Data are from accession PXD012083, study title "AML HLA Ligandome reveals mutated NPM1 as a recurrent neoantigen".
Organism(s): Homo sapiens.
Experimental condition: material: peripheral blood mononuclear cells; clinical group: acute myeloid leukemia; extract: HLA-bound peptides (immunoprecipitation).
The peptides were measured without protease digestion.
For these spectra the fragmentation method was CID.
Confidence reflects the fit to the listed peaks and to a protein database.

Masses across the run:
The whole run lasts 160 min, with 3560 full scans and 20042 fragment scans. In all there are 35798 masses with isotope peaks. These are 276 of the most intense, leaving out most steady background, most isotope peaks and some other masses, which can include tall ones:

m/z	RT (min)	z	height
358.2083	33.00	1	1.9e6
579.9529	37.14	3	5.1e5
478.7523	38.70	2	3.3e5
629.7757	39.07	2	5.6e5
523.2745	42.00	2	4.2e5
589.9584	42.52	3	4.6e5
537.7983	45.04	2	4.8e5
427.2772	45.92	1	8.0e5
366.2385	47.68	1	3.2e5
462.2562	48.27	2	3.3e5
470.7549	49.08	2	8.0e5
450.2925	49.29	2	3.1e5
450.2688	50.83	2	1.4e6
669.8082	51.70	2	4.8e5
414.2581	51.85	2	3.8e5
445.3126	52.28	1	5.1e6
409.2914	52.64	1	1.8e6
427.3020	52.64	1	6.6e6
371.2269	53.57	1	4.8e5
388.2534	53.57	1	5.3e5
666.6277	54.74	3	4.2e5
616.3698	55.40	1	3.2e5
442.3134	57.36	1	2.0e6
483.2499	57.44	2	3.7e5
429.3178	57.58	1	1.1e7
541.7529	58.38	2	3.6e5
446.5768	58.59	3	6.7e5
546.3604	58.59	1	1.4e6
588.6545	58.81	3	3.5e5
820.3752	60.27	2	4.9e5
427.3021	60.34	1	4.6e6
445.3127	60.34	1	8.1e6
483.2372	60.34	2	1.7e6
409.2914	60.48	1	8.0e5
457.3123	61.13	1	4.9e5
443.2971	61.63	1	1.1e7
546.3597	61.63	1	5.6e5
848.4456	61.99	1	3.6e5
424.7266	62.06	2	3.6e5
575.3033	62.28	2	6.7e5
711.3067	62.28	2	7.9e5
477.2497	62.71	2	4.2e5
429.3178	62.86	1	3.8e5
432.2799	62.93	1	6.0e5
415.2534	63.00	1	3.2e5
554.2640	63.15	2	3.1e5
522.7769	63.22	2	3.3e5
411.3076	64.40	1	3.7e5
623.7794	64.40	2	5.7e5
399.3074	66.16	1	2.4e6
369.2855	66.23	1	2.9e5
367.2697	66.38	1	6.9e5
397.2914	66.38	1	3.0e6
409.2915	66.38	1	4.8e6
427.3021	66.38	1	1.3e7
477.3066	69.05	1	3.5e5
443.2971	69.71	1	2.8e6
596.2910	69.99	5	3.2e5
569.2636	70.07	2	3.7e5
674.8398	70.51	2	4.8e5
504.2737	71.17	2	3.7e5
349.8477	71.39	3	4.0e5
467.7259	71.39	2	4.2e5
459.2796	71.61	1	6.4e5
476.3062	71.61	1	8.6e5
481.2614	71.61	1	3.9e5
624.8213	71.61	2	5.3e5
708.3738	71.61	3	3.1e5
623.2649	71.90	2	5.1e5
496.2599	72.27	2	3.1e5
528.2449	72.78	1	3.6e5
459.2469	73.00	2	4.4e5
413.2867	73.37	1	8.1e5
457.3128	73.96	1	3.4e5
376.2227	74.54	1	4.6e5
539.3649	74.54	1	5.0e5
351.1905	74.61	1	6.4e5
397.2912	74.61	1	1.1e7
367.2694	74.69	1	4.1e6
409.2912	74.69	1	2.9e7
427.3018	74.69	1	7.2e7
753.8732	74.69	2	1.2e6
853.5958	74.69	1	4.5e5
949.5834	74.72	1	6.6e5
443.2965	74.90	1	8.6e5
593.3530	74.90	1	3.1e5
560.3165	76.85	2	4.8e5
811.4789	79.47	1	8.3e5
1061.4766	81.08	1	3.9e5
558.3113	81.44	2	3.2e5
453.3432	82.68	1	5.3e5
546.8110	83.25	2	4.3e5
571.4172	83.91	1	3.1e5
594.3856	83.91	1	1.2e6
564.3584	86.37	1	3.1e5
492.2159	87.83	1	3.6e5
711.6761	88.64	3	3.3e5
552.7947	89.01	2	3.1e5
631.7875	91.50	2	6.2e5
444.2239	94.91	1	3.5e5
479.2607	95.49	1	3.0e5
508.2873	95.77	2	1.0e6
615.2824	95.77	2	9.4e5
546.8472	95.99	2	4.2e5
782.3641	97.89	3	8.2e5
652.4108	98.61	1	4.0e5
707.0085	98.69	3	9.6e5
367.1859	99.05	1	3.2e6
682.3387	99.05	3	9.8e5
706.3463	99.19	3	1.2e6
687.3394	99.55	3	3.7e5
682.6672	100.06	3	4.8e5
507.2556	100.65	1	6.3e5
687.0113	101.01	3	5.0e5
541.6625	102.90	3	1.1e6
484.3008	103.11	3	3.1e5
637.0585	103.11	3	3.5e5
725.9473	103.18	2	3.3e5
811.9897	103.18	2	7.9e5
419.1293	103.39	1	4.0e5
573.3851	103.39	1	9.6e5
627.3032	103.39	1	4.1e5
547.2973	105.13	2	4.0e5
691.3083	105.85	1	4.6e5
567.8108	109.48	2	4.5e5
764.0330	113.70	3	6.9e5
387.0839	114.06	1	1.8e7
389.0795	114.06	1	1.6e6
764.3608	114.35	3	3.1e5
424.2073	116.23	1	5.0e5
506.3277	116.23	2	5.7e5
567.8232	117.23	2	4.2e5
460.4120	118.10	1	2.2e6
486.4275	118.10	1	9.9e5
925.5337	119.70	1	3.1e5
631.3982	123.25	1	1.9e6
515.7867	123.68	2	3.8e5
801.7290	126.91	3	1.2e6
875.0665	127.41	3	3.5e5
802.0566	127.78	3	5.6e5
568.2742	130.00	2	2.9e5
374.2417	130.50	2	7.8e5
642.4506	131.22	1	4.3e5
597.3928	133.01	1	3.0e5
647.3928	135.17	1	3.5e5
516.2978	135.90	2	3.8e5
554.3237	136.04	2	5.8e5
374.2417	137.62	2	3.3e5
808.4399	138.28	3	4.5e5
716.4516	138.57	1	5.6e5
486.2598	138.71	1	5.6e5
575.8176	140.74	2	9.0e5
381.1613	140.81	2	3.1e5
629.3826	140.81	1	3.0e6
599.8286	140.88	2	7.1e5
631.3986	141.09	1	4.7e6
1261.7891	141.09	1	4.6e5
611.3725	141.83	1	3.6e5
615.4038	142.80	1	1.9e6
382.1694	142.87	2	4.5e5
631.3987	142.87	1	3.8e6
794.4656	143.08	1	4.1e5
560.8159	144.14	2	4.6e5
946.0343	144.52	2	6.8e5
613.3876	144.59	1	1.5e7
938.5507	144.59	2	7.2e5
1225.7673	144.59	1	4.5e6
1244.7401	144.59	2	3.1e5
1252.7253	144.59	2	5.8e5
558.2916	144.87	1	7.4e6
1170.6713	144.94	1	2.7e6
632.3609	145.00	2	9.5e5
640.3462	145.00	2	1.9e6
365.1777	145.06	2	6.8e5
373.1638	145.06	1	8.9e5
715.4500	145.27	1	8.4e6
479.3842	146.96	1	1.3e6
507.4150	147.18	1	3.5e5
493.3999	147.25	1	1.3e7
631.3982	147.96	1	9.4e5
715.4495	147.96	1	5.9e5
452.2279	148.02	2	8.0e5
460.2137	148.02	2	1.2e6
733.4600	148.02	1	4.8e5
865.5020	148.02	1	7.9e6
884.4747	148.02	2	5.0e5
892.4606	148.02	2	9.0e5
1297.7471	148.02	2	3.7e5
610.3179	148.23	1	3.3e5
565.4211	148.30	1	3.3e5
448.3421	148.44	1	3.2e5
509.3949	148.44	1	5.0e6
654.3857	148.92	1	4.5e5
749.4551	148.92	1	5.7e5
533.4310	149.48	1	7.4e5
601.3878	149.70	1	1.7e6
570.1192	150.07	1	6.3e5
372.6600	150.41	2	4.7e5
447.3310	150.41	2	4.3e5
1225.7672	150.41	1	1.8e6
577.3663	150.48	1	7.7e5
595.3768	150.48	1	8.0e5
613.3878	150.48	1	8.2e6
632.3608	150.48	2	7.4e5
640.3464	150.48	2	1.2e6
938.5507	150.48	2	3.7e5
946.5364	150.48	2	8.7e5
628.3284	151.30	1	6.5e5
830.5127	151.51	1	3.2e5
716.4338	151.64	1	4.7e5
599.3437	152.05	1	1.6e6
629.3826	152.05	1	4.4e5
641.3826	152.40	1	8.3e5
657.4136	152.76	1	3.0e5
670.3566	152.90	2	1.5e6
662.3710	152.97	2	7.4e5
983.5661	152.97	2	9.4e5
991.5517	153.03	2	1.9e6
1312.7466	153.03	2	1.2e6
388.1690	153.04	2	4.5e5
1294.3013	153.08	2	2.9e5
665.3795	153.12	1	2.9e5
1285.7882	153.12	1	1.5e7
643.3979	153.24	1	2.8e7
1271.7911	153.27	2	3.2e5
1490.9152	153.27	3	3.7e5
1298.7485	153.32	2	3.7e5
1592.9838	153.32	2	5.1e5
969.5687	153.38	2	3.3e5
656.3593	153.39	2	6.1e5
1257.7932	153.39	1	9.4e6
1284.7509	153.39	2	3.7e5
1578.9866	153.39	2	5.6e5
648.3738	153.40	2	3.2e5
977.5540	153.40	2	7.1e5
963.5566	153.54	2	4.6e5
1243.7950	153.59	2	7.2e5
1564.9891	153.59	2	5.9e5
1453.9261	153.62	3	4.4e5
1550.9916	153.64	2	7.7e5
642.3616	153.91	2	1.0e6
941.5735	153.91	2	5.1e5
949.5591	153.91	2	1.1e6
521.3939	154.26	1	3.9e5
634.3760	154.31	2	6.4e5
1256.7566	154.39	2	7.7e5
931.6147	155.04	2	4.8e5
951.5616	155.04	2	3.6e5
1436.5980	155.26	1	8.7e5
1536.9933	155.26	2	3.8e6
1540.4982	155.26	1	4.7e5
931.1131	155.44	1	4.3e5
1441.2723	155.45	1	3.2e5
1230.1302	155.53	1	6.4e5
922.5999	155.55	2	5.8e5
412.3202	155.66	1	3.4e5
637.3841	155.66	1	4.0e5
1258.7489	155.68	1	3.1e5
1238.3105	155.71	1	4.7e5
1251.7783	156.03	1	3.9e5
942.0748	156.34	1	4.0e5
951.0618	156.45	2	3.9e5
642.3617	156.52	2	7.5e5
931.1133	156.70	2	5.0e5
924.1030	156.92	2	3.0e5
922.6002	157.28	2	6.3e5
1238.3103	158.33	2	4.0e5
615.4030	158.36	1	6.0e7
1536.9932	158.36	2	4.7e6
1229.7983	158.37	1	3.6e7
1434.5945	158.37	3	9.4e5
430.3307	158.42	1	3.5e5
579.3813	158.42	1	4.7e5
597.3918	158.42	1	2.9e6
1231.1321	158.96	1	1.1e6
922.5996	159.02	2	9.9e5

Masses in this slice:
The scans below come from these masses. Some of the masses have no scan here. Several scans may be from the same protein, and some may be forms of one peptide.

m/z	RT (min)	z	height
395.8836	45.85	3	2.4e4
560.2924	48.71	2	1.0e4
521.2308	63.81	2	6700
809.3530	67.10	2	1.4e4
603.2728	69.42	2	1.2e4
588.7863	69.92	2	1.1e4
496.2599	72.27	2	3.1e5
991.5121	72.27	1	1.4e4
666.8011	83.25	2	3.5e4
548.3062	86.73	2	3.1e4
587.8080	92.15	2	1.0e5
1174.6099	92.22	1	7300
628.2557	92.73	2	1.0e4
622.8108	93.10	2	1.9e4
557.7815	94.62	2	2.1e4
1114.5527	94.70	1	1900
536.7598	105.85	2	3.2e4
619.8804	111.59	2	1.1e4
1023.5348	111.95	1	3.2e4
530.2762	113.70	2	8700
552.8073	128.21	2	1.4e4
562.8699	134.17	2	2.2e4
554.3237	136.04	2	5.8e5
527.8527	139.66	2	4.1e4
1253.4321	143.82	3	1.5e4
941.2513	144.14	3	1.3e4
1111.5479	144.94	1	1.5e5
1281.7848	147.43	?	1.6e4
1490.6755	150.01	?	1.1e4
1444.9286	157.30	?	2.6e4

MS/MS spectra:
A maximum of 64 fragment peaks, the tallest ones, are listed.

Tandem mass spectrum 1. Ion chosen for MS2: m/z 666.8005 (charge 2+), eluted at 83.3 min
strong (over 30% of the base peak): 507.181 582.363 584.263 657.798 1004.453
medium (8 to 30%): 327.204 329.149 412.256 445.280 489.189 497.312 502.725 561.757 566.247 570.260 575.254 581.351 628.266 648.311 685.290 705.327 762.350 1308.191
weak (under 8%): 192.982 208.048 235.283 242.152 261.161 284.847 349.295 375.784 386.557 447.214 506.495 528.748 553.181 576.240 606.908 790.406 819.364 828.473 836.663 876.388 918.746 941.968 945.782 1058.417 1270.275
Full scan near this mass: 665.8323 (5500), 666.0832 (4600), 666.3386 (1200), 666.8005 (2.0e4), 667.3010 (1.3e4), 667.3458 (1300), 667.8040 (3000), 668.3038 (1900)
Leading candidate: RSSGPYGGGGQYF
P(correct): 0.99
Close rivals: none
Fragment assignments: 329.149: y2, 502.725: b11++, 575.254: b12-H2O++, 584.263: b12++, 628.266: y6, 648.311: b6, 657.798: p-H2O++, 685.290: y7, 705.327: b7, 762.350: b8, 819.364: b9, 876.388: b10, 1004.453: b11

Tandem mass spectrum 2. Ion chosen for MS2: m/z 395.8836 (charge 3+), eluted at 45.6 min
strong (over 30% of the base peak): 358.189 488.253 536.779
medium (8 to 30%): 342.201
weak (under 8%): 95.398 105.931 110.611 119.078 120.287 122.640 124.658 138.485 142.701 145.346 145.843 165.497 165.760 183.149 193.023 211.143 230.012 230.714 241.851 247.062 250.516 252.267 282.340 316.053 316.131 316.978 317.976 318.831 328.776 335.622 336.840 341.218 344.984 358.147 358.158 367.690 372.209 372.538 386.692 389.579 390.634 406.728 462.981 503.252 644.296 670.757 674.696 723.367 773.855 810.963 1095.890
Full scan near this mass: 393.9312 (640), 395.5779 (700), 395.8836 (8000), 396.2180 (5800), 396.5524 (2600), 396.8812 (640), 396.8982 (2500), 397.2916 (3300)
Leading candidate: LPYEPPRRSA
P(correct): 0.90
Close rivals: none
Fragment assignments: 183.149: a2, 211.143: b2, 342.201: y6++, 358.189: y9+++, 406.728: y7++, 488.253: y8++, 503.252: b4, 536.779: y9++

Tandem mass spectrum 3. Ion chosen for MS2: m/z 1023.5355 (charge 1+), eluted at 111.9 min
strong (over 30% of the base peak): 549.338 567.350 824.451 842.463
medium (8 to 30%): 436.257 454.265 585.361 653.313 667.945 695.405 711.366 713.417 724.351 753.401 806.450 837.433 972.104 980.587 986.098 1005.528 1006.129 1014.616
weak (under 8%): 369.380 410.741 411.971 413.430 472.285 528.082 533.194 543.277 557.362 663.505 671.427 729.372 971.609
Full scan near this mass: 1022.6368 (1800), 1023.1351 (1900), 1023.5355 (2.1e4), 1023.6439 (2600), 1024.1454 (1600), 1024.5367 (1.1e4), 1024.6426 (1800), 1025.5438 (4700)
Leading candidate: SVIATIQEY
P(correct): 0.99
Close rivals: none
Fragment assignments: 454.265: b5-H2O, 557.362: a6, 567.350: b6-H2O, 585.361: b6, 653.313: y5, 695.405: b7-H2O, 713.417: b7, 724.351: y6, 824.451: b8-H2O, 837.433: y7, 842.463: b8, 1005.528: p-H2O

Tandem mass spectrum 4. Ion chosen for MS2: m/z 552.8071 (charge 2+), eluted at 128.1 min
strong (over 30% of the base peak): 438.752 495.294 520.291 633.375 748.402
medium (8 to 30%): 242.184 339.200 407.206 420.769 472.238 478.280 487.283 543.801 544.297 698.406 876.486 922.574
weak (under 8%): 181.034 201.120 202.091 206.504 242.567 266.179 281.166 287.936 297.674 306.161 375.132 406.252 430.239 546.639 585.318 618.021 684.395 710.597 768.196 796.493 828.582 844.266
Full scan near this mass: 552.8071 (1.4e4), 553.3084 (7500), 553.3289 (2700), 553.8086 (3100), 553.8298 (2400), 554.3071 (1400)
Leading candidate: DLKDLITRM
P(correct): 0.99
Close rivals: none
Fragment assignments: 201.120: a2, 242.184: internal LK, 306.161: y2, 339.200: b3-H2O, 407.206: y3, 430.239: y7-NH3++, 438.752: y7++, 472.238: b4, 478.280: b8++, 495.294: y8++, 520.291: y4, 543.801: p-H2O++, 544.297: p-NH3++, 585.318: b5, 633.375: y5, 698.406: b6, 748.402: y6, 876.486: y7

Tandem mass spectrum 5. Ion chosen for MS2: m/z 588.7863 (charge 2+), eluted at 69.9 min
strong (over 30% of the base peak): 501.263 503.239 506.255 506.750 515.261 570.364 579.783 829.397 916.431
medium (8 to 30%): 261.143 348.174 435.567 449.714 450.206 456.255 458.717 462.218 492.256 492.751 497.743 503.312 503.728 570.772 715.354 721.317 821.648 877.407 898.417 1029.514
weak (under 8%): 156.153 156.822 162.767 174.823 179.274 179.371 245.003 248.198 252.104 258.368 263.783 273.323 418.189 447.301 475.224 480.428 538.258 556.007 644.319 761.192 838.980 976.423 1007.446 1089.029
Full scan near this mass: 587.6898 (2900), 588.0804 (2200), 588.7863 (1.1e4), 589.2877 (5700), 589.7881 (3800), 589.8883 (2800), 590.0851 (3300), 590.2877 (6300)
Leading candidate: GLERMGANSLE
P(correct): 0.99
Close rivals: none
Fragment assignments: 261.143: y2, 348.174: y3, 449.714: b9-H2O++, 450.206: b9-NH3++, 456.255: b4, 458.717: b9++, 462.218: y4, 503.728: y9++, 506.255: b10-H2O++, 506.750: b10-NH3++, 515.261: b10++, 579.783: p-H2O++, 644.319: b6, 715.354: b7, 721.317: y7, 829.397: b8, 877.407: y8, 898.417: b9-H2O, 916.431: b9, 1029.514: b10

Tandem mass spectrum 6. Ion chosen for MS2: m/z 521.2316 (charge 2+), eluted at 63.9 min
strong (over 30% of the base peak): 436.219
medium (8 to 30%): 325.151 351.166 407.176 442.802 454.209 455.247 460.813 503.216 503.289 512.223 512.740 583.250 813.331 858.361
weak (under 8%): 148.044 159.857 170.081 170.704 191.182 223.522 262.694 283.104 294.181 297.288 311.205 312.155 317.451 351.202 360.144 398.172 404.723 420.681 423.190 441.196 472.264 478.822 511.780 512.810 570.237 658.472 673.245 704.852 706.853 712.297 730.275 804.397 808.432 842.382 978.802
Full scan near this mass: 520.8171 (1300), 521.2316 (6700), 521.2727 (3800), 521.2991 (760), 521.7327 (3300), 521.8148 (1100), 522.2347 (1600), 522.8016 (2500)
Leading candidate: EVTEECGKF
P(correct): 0.99
Close rivals: none
Fragment assignments: 294.181: y2, 312.155: b3-H2O, 351.202: y3, 398.172: y7-H2O++, 407.176: y7++, 441.196: b4-H2O, 454.209: y4, 512.223: p-H2O++, 570.237: b5-H2O, 583.250: y5, 673.245: b6-H2O, 712.297: y6, 730.275: b7-H2O, 858.361: b8-H2O

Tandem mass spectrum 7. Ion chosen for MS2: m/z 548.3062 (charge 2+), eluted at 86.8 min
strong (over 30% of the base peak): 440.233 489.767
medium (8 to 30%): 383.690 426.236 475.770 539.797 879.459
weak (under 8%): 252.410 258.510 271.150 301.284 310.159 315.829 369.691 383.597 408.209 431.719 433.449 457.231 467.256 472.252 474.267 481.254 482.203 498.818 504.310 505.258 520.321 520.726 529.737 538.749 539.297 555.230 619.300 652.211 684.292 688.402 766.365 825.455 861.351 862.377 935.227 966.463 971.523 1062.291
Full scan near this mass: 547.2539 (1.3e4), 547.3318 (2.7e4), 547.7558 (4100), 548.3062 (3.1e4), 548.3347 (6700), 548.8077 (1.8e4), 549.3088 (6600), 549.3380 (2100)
Leading candidate: NRHPNFLVV
P(correct): 0.99
Close rivals: none
Fragment assignments: 271.150: b2, 310.159: b5++, 383.690: b6++, 408.209: b3, 431.719: b7-NH3++, 440.233: b7++, 472.252: internal PNFL, 474.267: internal NFLV, 481.254: b8-NH3++, 489.767: b8++, 505.258: b4, 539.297: p-H2O++, 539.797: p-NH3++, 619.300: b5, 688.402: y6, 766.365: b6, 825.455: y7, 879.459: b7

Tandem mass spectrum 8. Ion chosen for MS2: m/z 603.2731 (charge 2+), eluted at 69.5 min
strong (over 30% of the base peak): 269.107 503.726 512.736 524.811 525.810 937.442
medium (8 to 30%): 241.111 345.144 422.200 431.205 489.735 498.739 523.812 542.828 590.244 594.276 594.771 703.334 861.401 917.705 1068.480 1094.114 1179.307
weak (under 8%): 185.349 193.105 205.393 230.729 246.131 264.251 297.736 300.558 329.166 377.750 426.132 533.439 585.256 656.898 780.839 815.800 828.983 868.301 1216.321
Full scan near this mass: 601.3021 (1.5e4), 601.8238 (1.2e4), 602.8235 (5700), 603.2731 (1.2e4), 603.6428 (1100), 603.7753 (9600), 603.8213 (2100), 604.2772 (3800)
Leading candidate: HMPSHLGTYY
P(correct): 0.99
Close rivals: none
Fragment assignments: 241.111: a2, 269.107: b2, 345.144: y2, 422.200: b8-H2O++, 431.205: b8++, 503.726: b9-H2O++, 512.736: b9++, 590.244: b5, 703.334: b6, 861.401: b8, 937.442: y8, 1068.480: y9

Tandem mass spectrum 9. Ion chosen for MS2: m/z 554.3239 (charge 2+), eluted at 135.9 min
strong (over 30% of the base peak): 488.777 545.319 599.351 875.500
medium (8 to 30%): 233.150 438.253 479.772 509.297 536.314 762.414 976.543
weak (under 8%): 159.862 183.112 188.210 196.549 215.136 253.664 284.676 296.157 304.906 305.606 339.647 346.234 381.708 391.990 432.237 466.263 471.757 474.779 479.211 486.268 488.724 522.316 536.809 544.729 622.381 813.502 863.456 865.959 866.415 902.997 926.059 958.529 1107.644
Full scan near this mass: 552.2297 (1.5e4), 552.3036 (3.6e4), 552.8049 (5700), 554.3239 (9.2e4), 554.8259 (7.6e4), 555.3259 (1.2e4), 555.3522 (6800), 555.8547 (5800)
Leading candidate: DRTLIYITL
P(correct): 0.90
Close rivals: none
Fragment assignments: 215.136: y2-H2O, 233.150: y2, 346.234: y3, 381.708: b6++, 438.253: b7++, 479.772: b8-H2O++, 486.268: b4, 488.777: b8++, 509.297: y4, 545.319: p-H2O++, 599.351: b5, 622.381: y5, 762.414: b6, 875.500: b7, 958.529: b8-H2O, 976.543: b8, 1107.644: p

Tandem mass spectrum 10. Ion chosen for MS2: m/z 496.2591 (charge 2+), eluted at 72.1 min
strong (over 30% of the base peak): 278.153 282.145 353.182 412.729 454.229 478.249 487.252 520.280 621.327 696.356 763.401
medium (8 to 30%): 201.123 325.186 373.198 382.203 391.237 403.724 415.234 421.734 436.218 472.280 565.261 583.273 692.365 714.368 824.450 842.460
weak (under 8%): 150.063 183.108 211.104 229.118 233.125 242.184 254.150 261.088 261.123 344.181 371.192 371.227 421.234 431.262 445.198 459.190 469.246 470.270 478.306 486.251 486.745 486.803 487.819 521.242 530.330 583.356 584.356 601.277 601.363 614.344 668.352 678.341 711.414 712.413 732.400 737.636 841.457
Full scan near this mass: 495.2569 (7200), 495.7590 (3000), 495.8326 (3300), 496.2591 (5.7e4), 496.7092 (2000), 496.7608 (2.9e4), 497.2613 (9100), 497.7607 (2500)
Leading candidate: EVAATEIKM
P(correct): 0.99
Close rivals: none
Fragment assignments: 201.123: a2, 229.118: b2, 242.184: internal IK, 261.123: y2-NH3, 278.153: y2, 282.145: b3-H2O, 344.181: internal TEI, 353.182: b4-H2O, 371.192: b4, 371.227: internal EIK, 373.198: y7-H2O++, 382.203: y7++, 391.237: y3, 412.729: b8-H2O++, 421.734: b8++, 454.229: b5-H2O, 487.252: p-H2O++, 520.280: y4, 583.273: b6-H2O, 601.277: b6, 621.327: y5, 692.365: y6, 696.356: b7-H2O, 714.368: b7, 763.401: y7, 824.450: b8-H2O, 842.460: b8

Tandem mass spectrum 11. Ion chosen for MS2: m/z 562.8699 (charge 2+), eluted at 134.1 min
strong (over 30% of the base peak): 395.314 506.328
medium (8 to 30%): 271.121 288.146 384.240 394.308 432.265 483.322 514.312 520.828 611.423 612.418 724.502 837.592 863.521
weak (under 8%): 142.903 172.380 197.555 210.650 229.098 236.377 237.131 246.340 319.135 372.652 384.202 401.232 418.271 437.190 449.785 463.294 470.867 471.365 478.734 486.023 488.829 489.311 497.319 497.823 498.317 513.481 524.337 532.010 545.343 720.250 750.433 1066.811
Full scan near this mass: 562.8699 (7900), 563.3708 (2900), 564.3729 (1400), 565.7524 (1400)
Leading candidate: MRLLPRLLL
P(correct): 0.99
Close rivals: none
Fragment assignments: 271.121: b2-NH3, 288.146: b2, 384.202: b3-NH3, 384.240: b6++, 401.232: b3, 432.265: b7-NH3++, 488.829: y8-NH3++, 497.319: b8++, 497.823: b8++ M+1, 514.312: b4, 611.423: y5, 724.502: y6, 750.433: b6-NH3, 837.592: y7, 863.521: b7-NH3

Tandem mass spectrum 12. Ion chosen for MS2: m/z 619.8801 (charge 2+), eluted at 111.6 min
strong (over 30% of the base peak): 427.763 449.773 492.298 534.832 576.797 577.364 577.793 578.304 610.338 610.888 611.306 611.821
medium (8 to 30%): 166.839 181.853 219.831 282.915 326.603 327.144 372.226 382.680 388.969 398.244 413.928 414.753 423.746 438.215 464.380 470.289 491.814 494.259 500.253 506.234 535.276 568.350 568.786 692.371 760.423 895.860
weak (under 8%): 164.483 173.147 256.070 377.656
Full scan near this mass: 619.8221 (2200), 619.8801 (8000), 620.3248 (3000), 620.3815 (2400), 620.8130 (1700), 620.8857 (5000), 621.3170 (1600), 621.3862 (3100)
Leading candidate: no reliable match

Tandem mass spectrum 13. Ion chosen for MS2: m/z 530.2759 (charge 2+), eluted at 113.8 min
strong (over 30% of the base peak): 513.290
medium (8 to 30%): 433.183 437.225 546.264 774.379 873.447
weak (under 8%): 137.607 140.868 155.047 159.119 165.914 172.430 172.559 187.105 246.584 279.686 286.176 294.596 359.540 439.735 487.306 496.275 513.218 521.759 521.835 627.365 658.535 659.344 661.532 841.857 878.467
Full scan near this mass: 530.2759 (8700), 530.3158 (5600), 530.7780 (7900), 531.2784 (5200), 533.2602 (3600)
Leading candidate: SVVDLINHY
P(correct): 0.99
Close rivals: none
Fragment assignments: 187.105: b2, 286.176: b3, 433.183: y3, 437.225: y7++, 439.735: b8++, 496.275: b5-H2O, 521.759: p-NH3++, 546.264: y4, 627.365: b6, 659.344: y5, 774.379: y6, 873.447: y7, 878.467: b8

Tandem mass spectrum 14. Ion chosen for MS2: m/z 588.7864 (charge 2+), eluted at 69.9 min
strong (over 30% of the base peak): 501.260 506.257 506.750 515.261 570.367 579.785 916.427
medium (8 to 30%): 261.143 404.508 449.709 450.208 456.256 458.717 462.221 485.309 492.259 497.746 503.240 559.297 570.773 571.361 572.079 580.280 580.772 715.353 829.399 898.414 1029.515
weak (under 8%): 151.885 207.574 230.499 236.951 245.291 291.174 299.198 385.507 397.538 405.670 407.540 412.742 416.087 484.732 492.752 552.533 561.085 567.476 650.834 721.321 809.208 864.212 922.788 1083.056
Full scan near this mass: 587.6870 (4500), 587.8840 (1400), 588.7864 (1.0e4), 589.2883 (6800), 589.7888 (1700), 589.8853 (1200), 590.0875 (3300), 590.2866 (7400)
The same precursor as scan 5 and at about the same time. Shared peaks include scan 5's b8, b9, b9++, b10, b10++, y2, y4 and y7.
Leading candidate: GLERMGANSLE
P(correct): 0.98
Close rivals: none
Fragment assignments: 261.143: y2, 449.709: b9-H2O++, 450.208: b9-NH3++, 456.256: b4, 458.717: b9++, 462.221: y4, 506.257: b10-H2O++, 506.750: b10-NH3++, 515.261: b10++, 579.785: p-H2O++, 580.280: p-NH3++, 715.353: b7, 721.321: y7, 829.399: b8, 898.414: b9-H2O, 916.427: b9, 1029.515: b10

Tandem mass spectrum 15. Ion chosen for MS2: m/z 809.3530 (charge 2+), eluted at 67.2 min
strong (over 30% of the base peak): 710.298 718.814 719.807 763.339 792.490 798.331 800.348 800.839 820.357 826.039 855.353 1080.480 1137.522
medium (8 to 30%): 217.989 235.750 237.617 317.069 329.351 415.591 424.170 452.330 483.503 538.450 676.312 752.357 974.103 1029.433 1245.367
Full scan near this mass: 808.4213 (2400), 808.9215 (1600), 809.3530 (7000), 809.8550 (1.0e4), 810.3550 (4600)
Leading candidate: GNFGGRSSGPYGGGGQY
P(correct): 0.90
Close rivals: none
Fragment assignments: 676.312: b7, 710.298: b16-NH3++, 718.814: b16++, 763.339: b8, 798.331: y8, 800.348: p-H2O++, 800.839: p-NH3++, 820.357: b9, 855.353: y9, 1029.433: y11, 1080.480: b11, 1137.522: b12

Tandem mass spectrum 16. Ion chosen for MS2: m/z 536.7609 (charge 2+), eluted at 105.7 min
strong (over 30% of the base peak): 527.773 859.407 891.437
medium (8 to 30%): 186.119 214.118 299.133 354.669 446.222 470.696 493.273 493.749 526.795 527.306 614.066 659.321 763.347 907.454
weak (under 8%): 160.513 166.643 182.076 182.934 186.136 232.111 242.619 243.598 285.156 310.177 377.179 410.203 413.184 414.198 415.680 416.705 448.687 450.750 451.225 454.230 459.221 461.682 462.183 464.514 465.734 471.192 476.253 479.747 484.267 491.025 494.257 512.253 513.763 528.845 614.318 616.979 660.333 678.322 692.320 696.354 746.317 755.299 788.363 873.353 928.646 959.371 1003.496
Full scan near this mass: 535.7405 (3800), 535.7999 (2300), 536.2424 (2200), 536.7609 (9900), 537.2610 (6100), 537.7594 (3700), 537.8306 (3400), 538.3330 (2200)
Leading candidate: NVAEFVCKY
P(correct): 0.99
Close rivals: none
Fragment assignments: 214.118: b2, 232.111: internal CK, 285.156: b3, 310.177: y2, 413.184: y3, 414.198: b4, 446.222: b8++, 512.253: y4, 659.321: y5, 660.333: b6, 746.317: b7-NH3, 763.347: b7, 788.363: y6, 859.407: y7, 891.437: b8

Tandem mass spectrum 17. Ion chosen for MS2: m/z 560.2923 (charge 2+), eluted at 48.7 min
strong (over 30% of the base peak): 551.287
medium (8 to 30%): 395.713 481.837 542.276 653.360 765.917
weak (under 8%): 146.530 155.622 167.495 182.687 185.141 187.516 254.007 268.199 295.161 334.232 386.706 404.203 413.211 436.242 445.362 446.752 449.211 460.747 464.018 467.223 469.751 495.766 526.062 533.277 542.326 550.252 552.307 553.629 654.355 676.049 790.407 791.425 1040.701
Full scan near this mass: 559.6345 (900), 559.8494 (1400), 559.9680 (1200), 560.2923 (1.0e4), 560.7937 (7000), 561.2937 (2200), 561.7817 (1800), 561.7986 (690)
Leading candidate: ETVHTTRLY
P(correct): 0.99
Close rivals: none
Fragment assignments: 295.161: y2, 386.706: y6-H2O++, 395.713: y6++, 404.203: b7-H2O++, 413.211: b7++, 436.242: y7-H2O++, 449.211: b4-H2O, 460.747: b8-H2O++, 467.223: b4, 469.751: b8++, 495.766: y8++, 550.252: b5-H2O, 551.287: p-H2O++, 552.307: y4, 653.360: y5, 790.407: y6

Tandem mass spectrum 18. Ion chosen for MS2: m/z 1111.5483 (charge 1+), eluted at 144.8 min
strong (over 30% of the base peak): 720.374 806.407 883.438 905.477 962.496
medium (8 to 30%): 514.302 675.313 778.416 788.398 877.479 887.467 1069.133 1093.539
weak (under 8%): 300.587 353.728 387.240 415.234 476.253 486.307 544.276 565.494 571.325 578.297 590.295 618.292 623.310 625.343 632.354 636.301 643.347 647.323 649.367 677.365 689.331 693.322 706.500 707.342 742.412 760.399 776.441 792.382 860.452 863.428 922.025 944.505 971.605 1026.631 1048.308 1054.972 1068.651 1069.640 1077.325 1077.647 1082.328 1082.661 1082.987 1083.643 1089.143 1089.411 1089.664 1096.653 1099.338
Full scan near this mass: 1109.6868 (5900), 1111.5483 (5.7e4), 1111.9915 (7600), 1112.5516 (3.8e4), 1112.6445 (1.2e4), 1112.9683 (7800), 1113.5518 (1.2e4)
Leading candidate: EVYPFGIVGM
P(correct): 0.99
Close rivals: none
Fragment assignments: 415.234: internal PFGI, 476.253: y5, 514.302: internal PFGIV, 571.325: internal PFGIVG, 618.292: b5-H2O, 636.301: b5, 675.313: b6-H2O, 693.322: b6, 720.374: y7, 778.416: a7, 788.398: b7-H2O, 806.407: b7, 877.479: a8, 883.438: y8, 887.467: b8-H2O, 905.477: b8, 962.496: b9, 1093.539: p-H2O

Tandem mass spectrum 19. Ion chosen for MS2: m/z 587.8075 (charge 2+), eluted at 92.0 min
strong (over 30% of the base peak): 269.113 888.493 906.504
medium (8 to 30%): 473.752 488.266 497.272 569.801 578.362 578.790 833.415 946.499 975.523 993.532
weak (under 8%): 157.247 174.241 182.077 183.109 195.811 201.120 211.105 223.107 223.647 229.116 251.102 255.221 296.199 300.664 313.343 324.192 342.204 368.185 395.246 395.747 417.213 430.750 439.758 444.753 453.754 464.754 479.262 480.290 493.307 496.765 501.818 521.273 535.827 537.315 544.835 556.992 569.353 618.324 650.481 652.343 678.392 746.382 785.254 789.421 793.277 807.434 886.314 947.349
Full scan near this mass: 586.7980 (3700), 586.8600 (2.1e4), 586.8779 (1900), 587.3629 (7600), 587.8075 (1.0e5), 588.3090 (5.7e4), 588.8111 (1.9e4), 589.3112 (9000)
Leading candidate: EVISQHLVSY
P(correct): 0.99
Close rivals: none
Fragment assignments: 201.120: a2, 211.105: b2-H2O, 229.116: b2, 251.102: y2-H2O, 269.113: y2, 300.664: y5-H2O++, 324.192: b3-H2O, 342.204: b3, 368.185: y3, 417.213: y7++, 444.753: b8-H2O++, 453.754: b8++, 473.752: y8++, 488.266: b9-H2O++, 497.272: b9++, 618.324: y5, 746.382: y6, 789.421: b7-H2O, 807.434: b7, 833.415: y7, 888.493: b8-H2O, 906.504: b8, 946.499: y8, 975.523: b9-H2O, 993.532: b9

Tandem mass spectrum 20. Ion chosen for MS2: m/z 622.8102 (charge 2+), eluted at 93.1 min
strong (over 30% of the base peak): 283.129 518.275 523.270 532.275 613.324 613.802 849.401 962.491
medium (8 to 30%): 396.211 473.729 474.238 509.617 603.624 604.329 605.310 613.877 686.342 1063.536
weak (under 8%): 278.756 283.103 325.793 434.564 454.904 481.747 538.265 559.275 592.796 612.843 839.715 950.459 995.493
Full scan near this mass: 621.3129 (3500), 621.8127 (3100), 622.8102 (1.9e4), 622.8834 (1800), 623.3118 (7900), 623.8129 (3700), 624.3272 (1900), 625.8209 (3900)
Leading candidate: VSERDVYLTY
P(correct): 0.90
Close rivals: none
Fragment assignments: 283.129: y2, 396.211: y3, 481.747: b8++, 523.270: b9-H2O++, 532.275: b9++, 559.275: y4, 613.802: p-H2O++, 686.342: b6, 849.401: b7, 962.491: b8, 1063.536: b9

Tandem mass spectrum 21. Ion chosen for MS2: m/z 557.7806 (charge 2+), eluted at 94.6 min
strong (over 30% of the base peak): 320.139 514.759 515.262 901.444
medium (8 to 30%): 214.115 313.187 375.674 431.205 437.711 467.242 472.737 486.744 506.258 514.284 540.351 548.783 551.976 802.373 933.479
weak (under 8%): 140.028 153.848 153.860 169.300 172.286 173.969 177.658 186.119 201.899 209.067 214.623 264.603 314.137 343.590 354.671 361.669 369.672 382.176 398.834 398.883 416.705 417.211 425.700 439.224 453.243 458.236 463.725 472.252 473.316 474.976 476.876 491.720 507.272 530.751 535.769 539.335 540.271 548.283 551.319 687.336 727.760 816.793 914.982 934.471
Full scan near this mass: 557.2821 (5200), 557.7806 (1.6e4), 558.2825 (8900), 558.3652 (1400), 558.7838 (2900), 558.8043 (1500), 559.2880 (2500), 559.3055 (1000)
Leading candidate: NVVDFTTRY
P(correct): 0.99
Close rivals: none
Fragment assignments: 214.115: b2, 313.187: b3, 439.224: y3, 458.236: b8-H2O++, 467.242: b8++, 540.271: y4, 548.783: p-H2O++, 687.336: y5, 802.373: y6, 901.444: y7, 933.479: b8

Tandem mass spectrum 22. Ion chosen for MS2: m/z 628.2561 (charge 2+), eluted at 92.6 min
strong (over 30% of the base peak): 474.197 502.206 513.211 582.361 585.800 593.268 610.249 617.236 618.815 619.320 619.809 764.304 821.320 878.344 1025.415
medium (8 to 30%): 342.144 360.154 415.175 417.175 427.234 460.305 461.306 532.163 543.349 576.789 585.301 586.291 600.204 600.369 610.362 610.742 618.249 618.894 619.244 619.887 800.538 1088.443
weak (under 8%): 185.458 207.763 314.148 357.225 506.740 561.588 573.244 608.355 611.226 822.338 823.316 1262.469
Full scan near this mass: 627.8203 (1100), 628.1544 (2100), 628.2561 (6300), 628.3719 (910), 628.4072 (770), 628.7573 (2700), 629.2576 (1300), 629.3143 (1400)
Leading candidate: ETFGGFDSHQM
P(correct): 0.99
Close rivals: none
Fragment assignments: 360.154: b3-H2O, 415.175: y3, 417.175: b4-H2O, 474.197: b5-H2O, 502.206: y4, 513.211: y9++, 600.204: y5-NH3, 617.236: y5, 619.244: p-H2O++, 764.304: y6, 821.320: y7, 823.316: b8-H2O, 878.344: y8, 1025.415: y9, 1088.443: b10-H2O

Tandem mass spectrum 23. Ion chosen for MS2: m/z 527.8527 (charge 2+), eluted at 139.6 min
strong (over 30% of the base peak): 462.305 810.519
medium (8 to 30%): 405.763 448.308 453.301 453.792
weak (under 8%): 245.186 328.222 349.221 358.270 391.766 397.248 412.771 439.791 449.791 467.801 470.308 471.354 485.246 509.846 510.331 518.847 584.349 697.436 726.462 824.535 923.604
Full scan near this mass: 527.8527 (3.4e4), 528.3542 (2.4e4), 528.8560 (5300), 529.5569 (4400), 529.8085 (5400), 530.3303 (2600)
Leading candidate: TRLVNILIL
P(correct): 0.95
Close rivals: none
Fragment assignments: 245.186: y2, 349.221: b6++, 358.270: y3, 397.248: b7-NH3++, 405.763: b7++, 453.301: b8-H2O++, 453.792: b8-NH3++, 462.305: b8++, 470.308: b4, 471.354: y4, 518.847: p-H2O++, 584.349: b5, 697.436: b6, 810.519: b7, 923.604: b8

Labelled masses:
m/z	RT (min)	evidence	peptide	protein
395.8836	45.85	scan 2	LPYEPPRRSA	ERG
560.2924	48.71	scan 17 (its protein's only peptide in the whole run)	ETVHTTRLY	EXOC6 (rests on one peptide)
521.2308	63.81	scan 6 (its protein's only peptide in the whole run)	EVTEECGKF	PUF60 (rests on one peptide)
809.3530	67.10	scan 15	GNFGGRSSGPYGGGGQY	HNRNPA1 (or a close relative)
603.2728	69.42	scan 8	HMPSHLGTYY	ERG
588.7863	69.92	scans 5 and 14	GLERMGANSLE	HNRNPM
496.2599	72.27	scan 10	EVAATEIKM	HNRNPM
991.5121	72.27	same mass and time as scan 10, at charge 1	EVAATEIKM	HNRNPM
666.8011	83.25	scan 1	RSSGPYGGGGQYF	HNRNPA1 (or a close relative)
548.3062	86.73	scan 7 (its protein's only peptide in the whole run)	NRHPNFLVV	ATP6V1F (rests on one peptide)
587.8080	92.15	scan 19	EVISQHLVSY	TPR
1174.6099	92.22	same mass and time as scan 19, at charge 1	EVISQHLVSY	TPR
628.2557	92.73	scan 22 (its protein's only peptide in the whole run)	ETFGGFDSHQM	AKAP13 (rests on one peptide)
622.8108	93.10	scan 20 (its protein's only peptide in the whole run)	VSERDVYLTY	TRABD (rests on one peptide)
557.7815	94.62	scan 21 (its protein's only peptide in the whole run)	NVVDFTTRY	GRID2 (rests on one peptide)
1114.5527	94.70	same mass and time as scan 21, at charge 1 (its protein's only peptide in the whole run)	NVVDFTTRY	GRID2 (rests on one peptide)
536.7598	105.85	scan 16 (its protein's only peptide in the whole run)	NVAEFVCKY	TRIM13 (rests on one peptide)
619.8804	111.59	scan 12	no label	-
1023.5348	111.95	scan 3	SVIATIQEY	SYNE3
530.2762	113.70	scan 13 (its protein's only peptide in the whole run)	SVVDLINHY	PIK3R2 (rests on one peptide)
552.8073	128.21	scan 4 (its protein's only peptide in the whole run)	DLKDLITRM	CAMKK2 (rests on one peptide)
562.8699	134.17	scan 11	MRLLPRLLL	SSR1
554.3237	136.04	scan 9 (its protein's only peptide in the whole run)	DRTLIYITL	ARPC3 (rests on one peptide)
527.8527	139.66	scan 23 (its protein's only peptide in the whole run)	TRLVNILIL	TRANK1 (rests on one peptide)
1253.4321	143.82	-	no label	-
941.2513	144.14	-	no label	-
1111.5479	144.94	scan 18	EVYPFGIVGM	CSDE1
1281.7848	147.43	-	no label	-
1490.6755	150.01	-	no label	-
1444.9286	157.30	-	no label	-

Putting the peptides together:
- Scans 1 and 15: 2 peptides of Heterogeneous nuclear ribonucleoprotein A1 (HNRNPA1, P09651). These scans cover residues 331-348 of its 372 residues. Each could also come from a close relative.
- Scans 2 and 8: 2 peptides of Transcriptional regulator ERG (ERG, P11308). These scans cover residues 250-259 and 470-479 of its 479 residues.
- Scans 5, 10 and 14: 2 peptides of Heterogeneous nuclear ribonucleoprotein M (HNRNPM, P52272). These scans cover residues 10-18 and 567-577 of its 730 residues.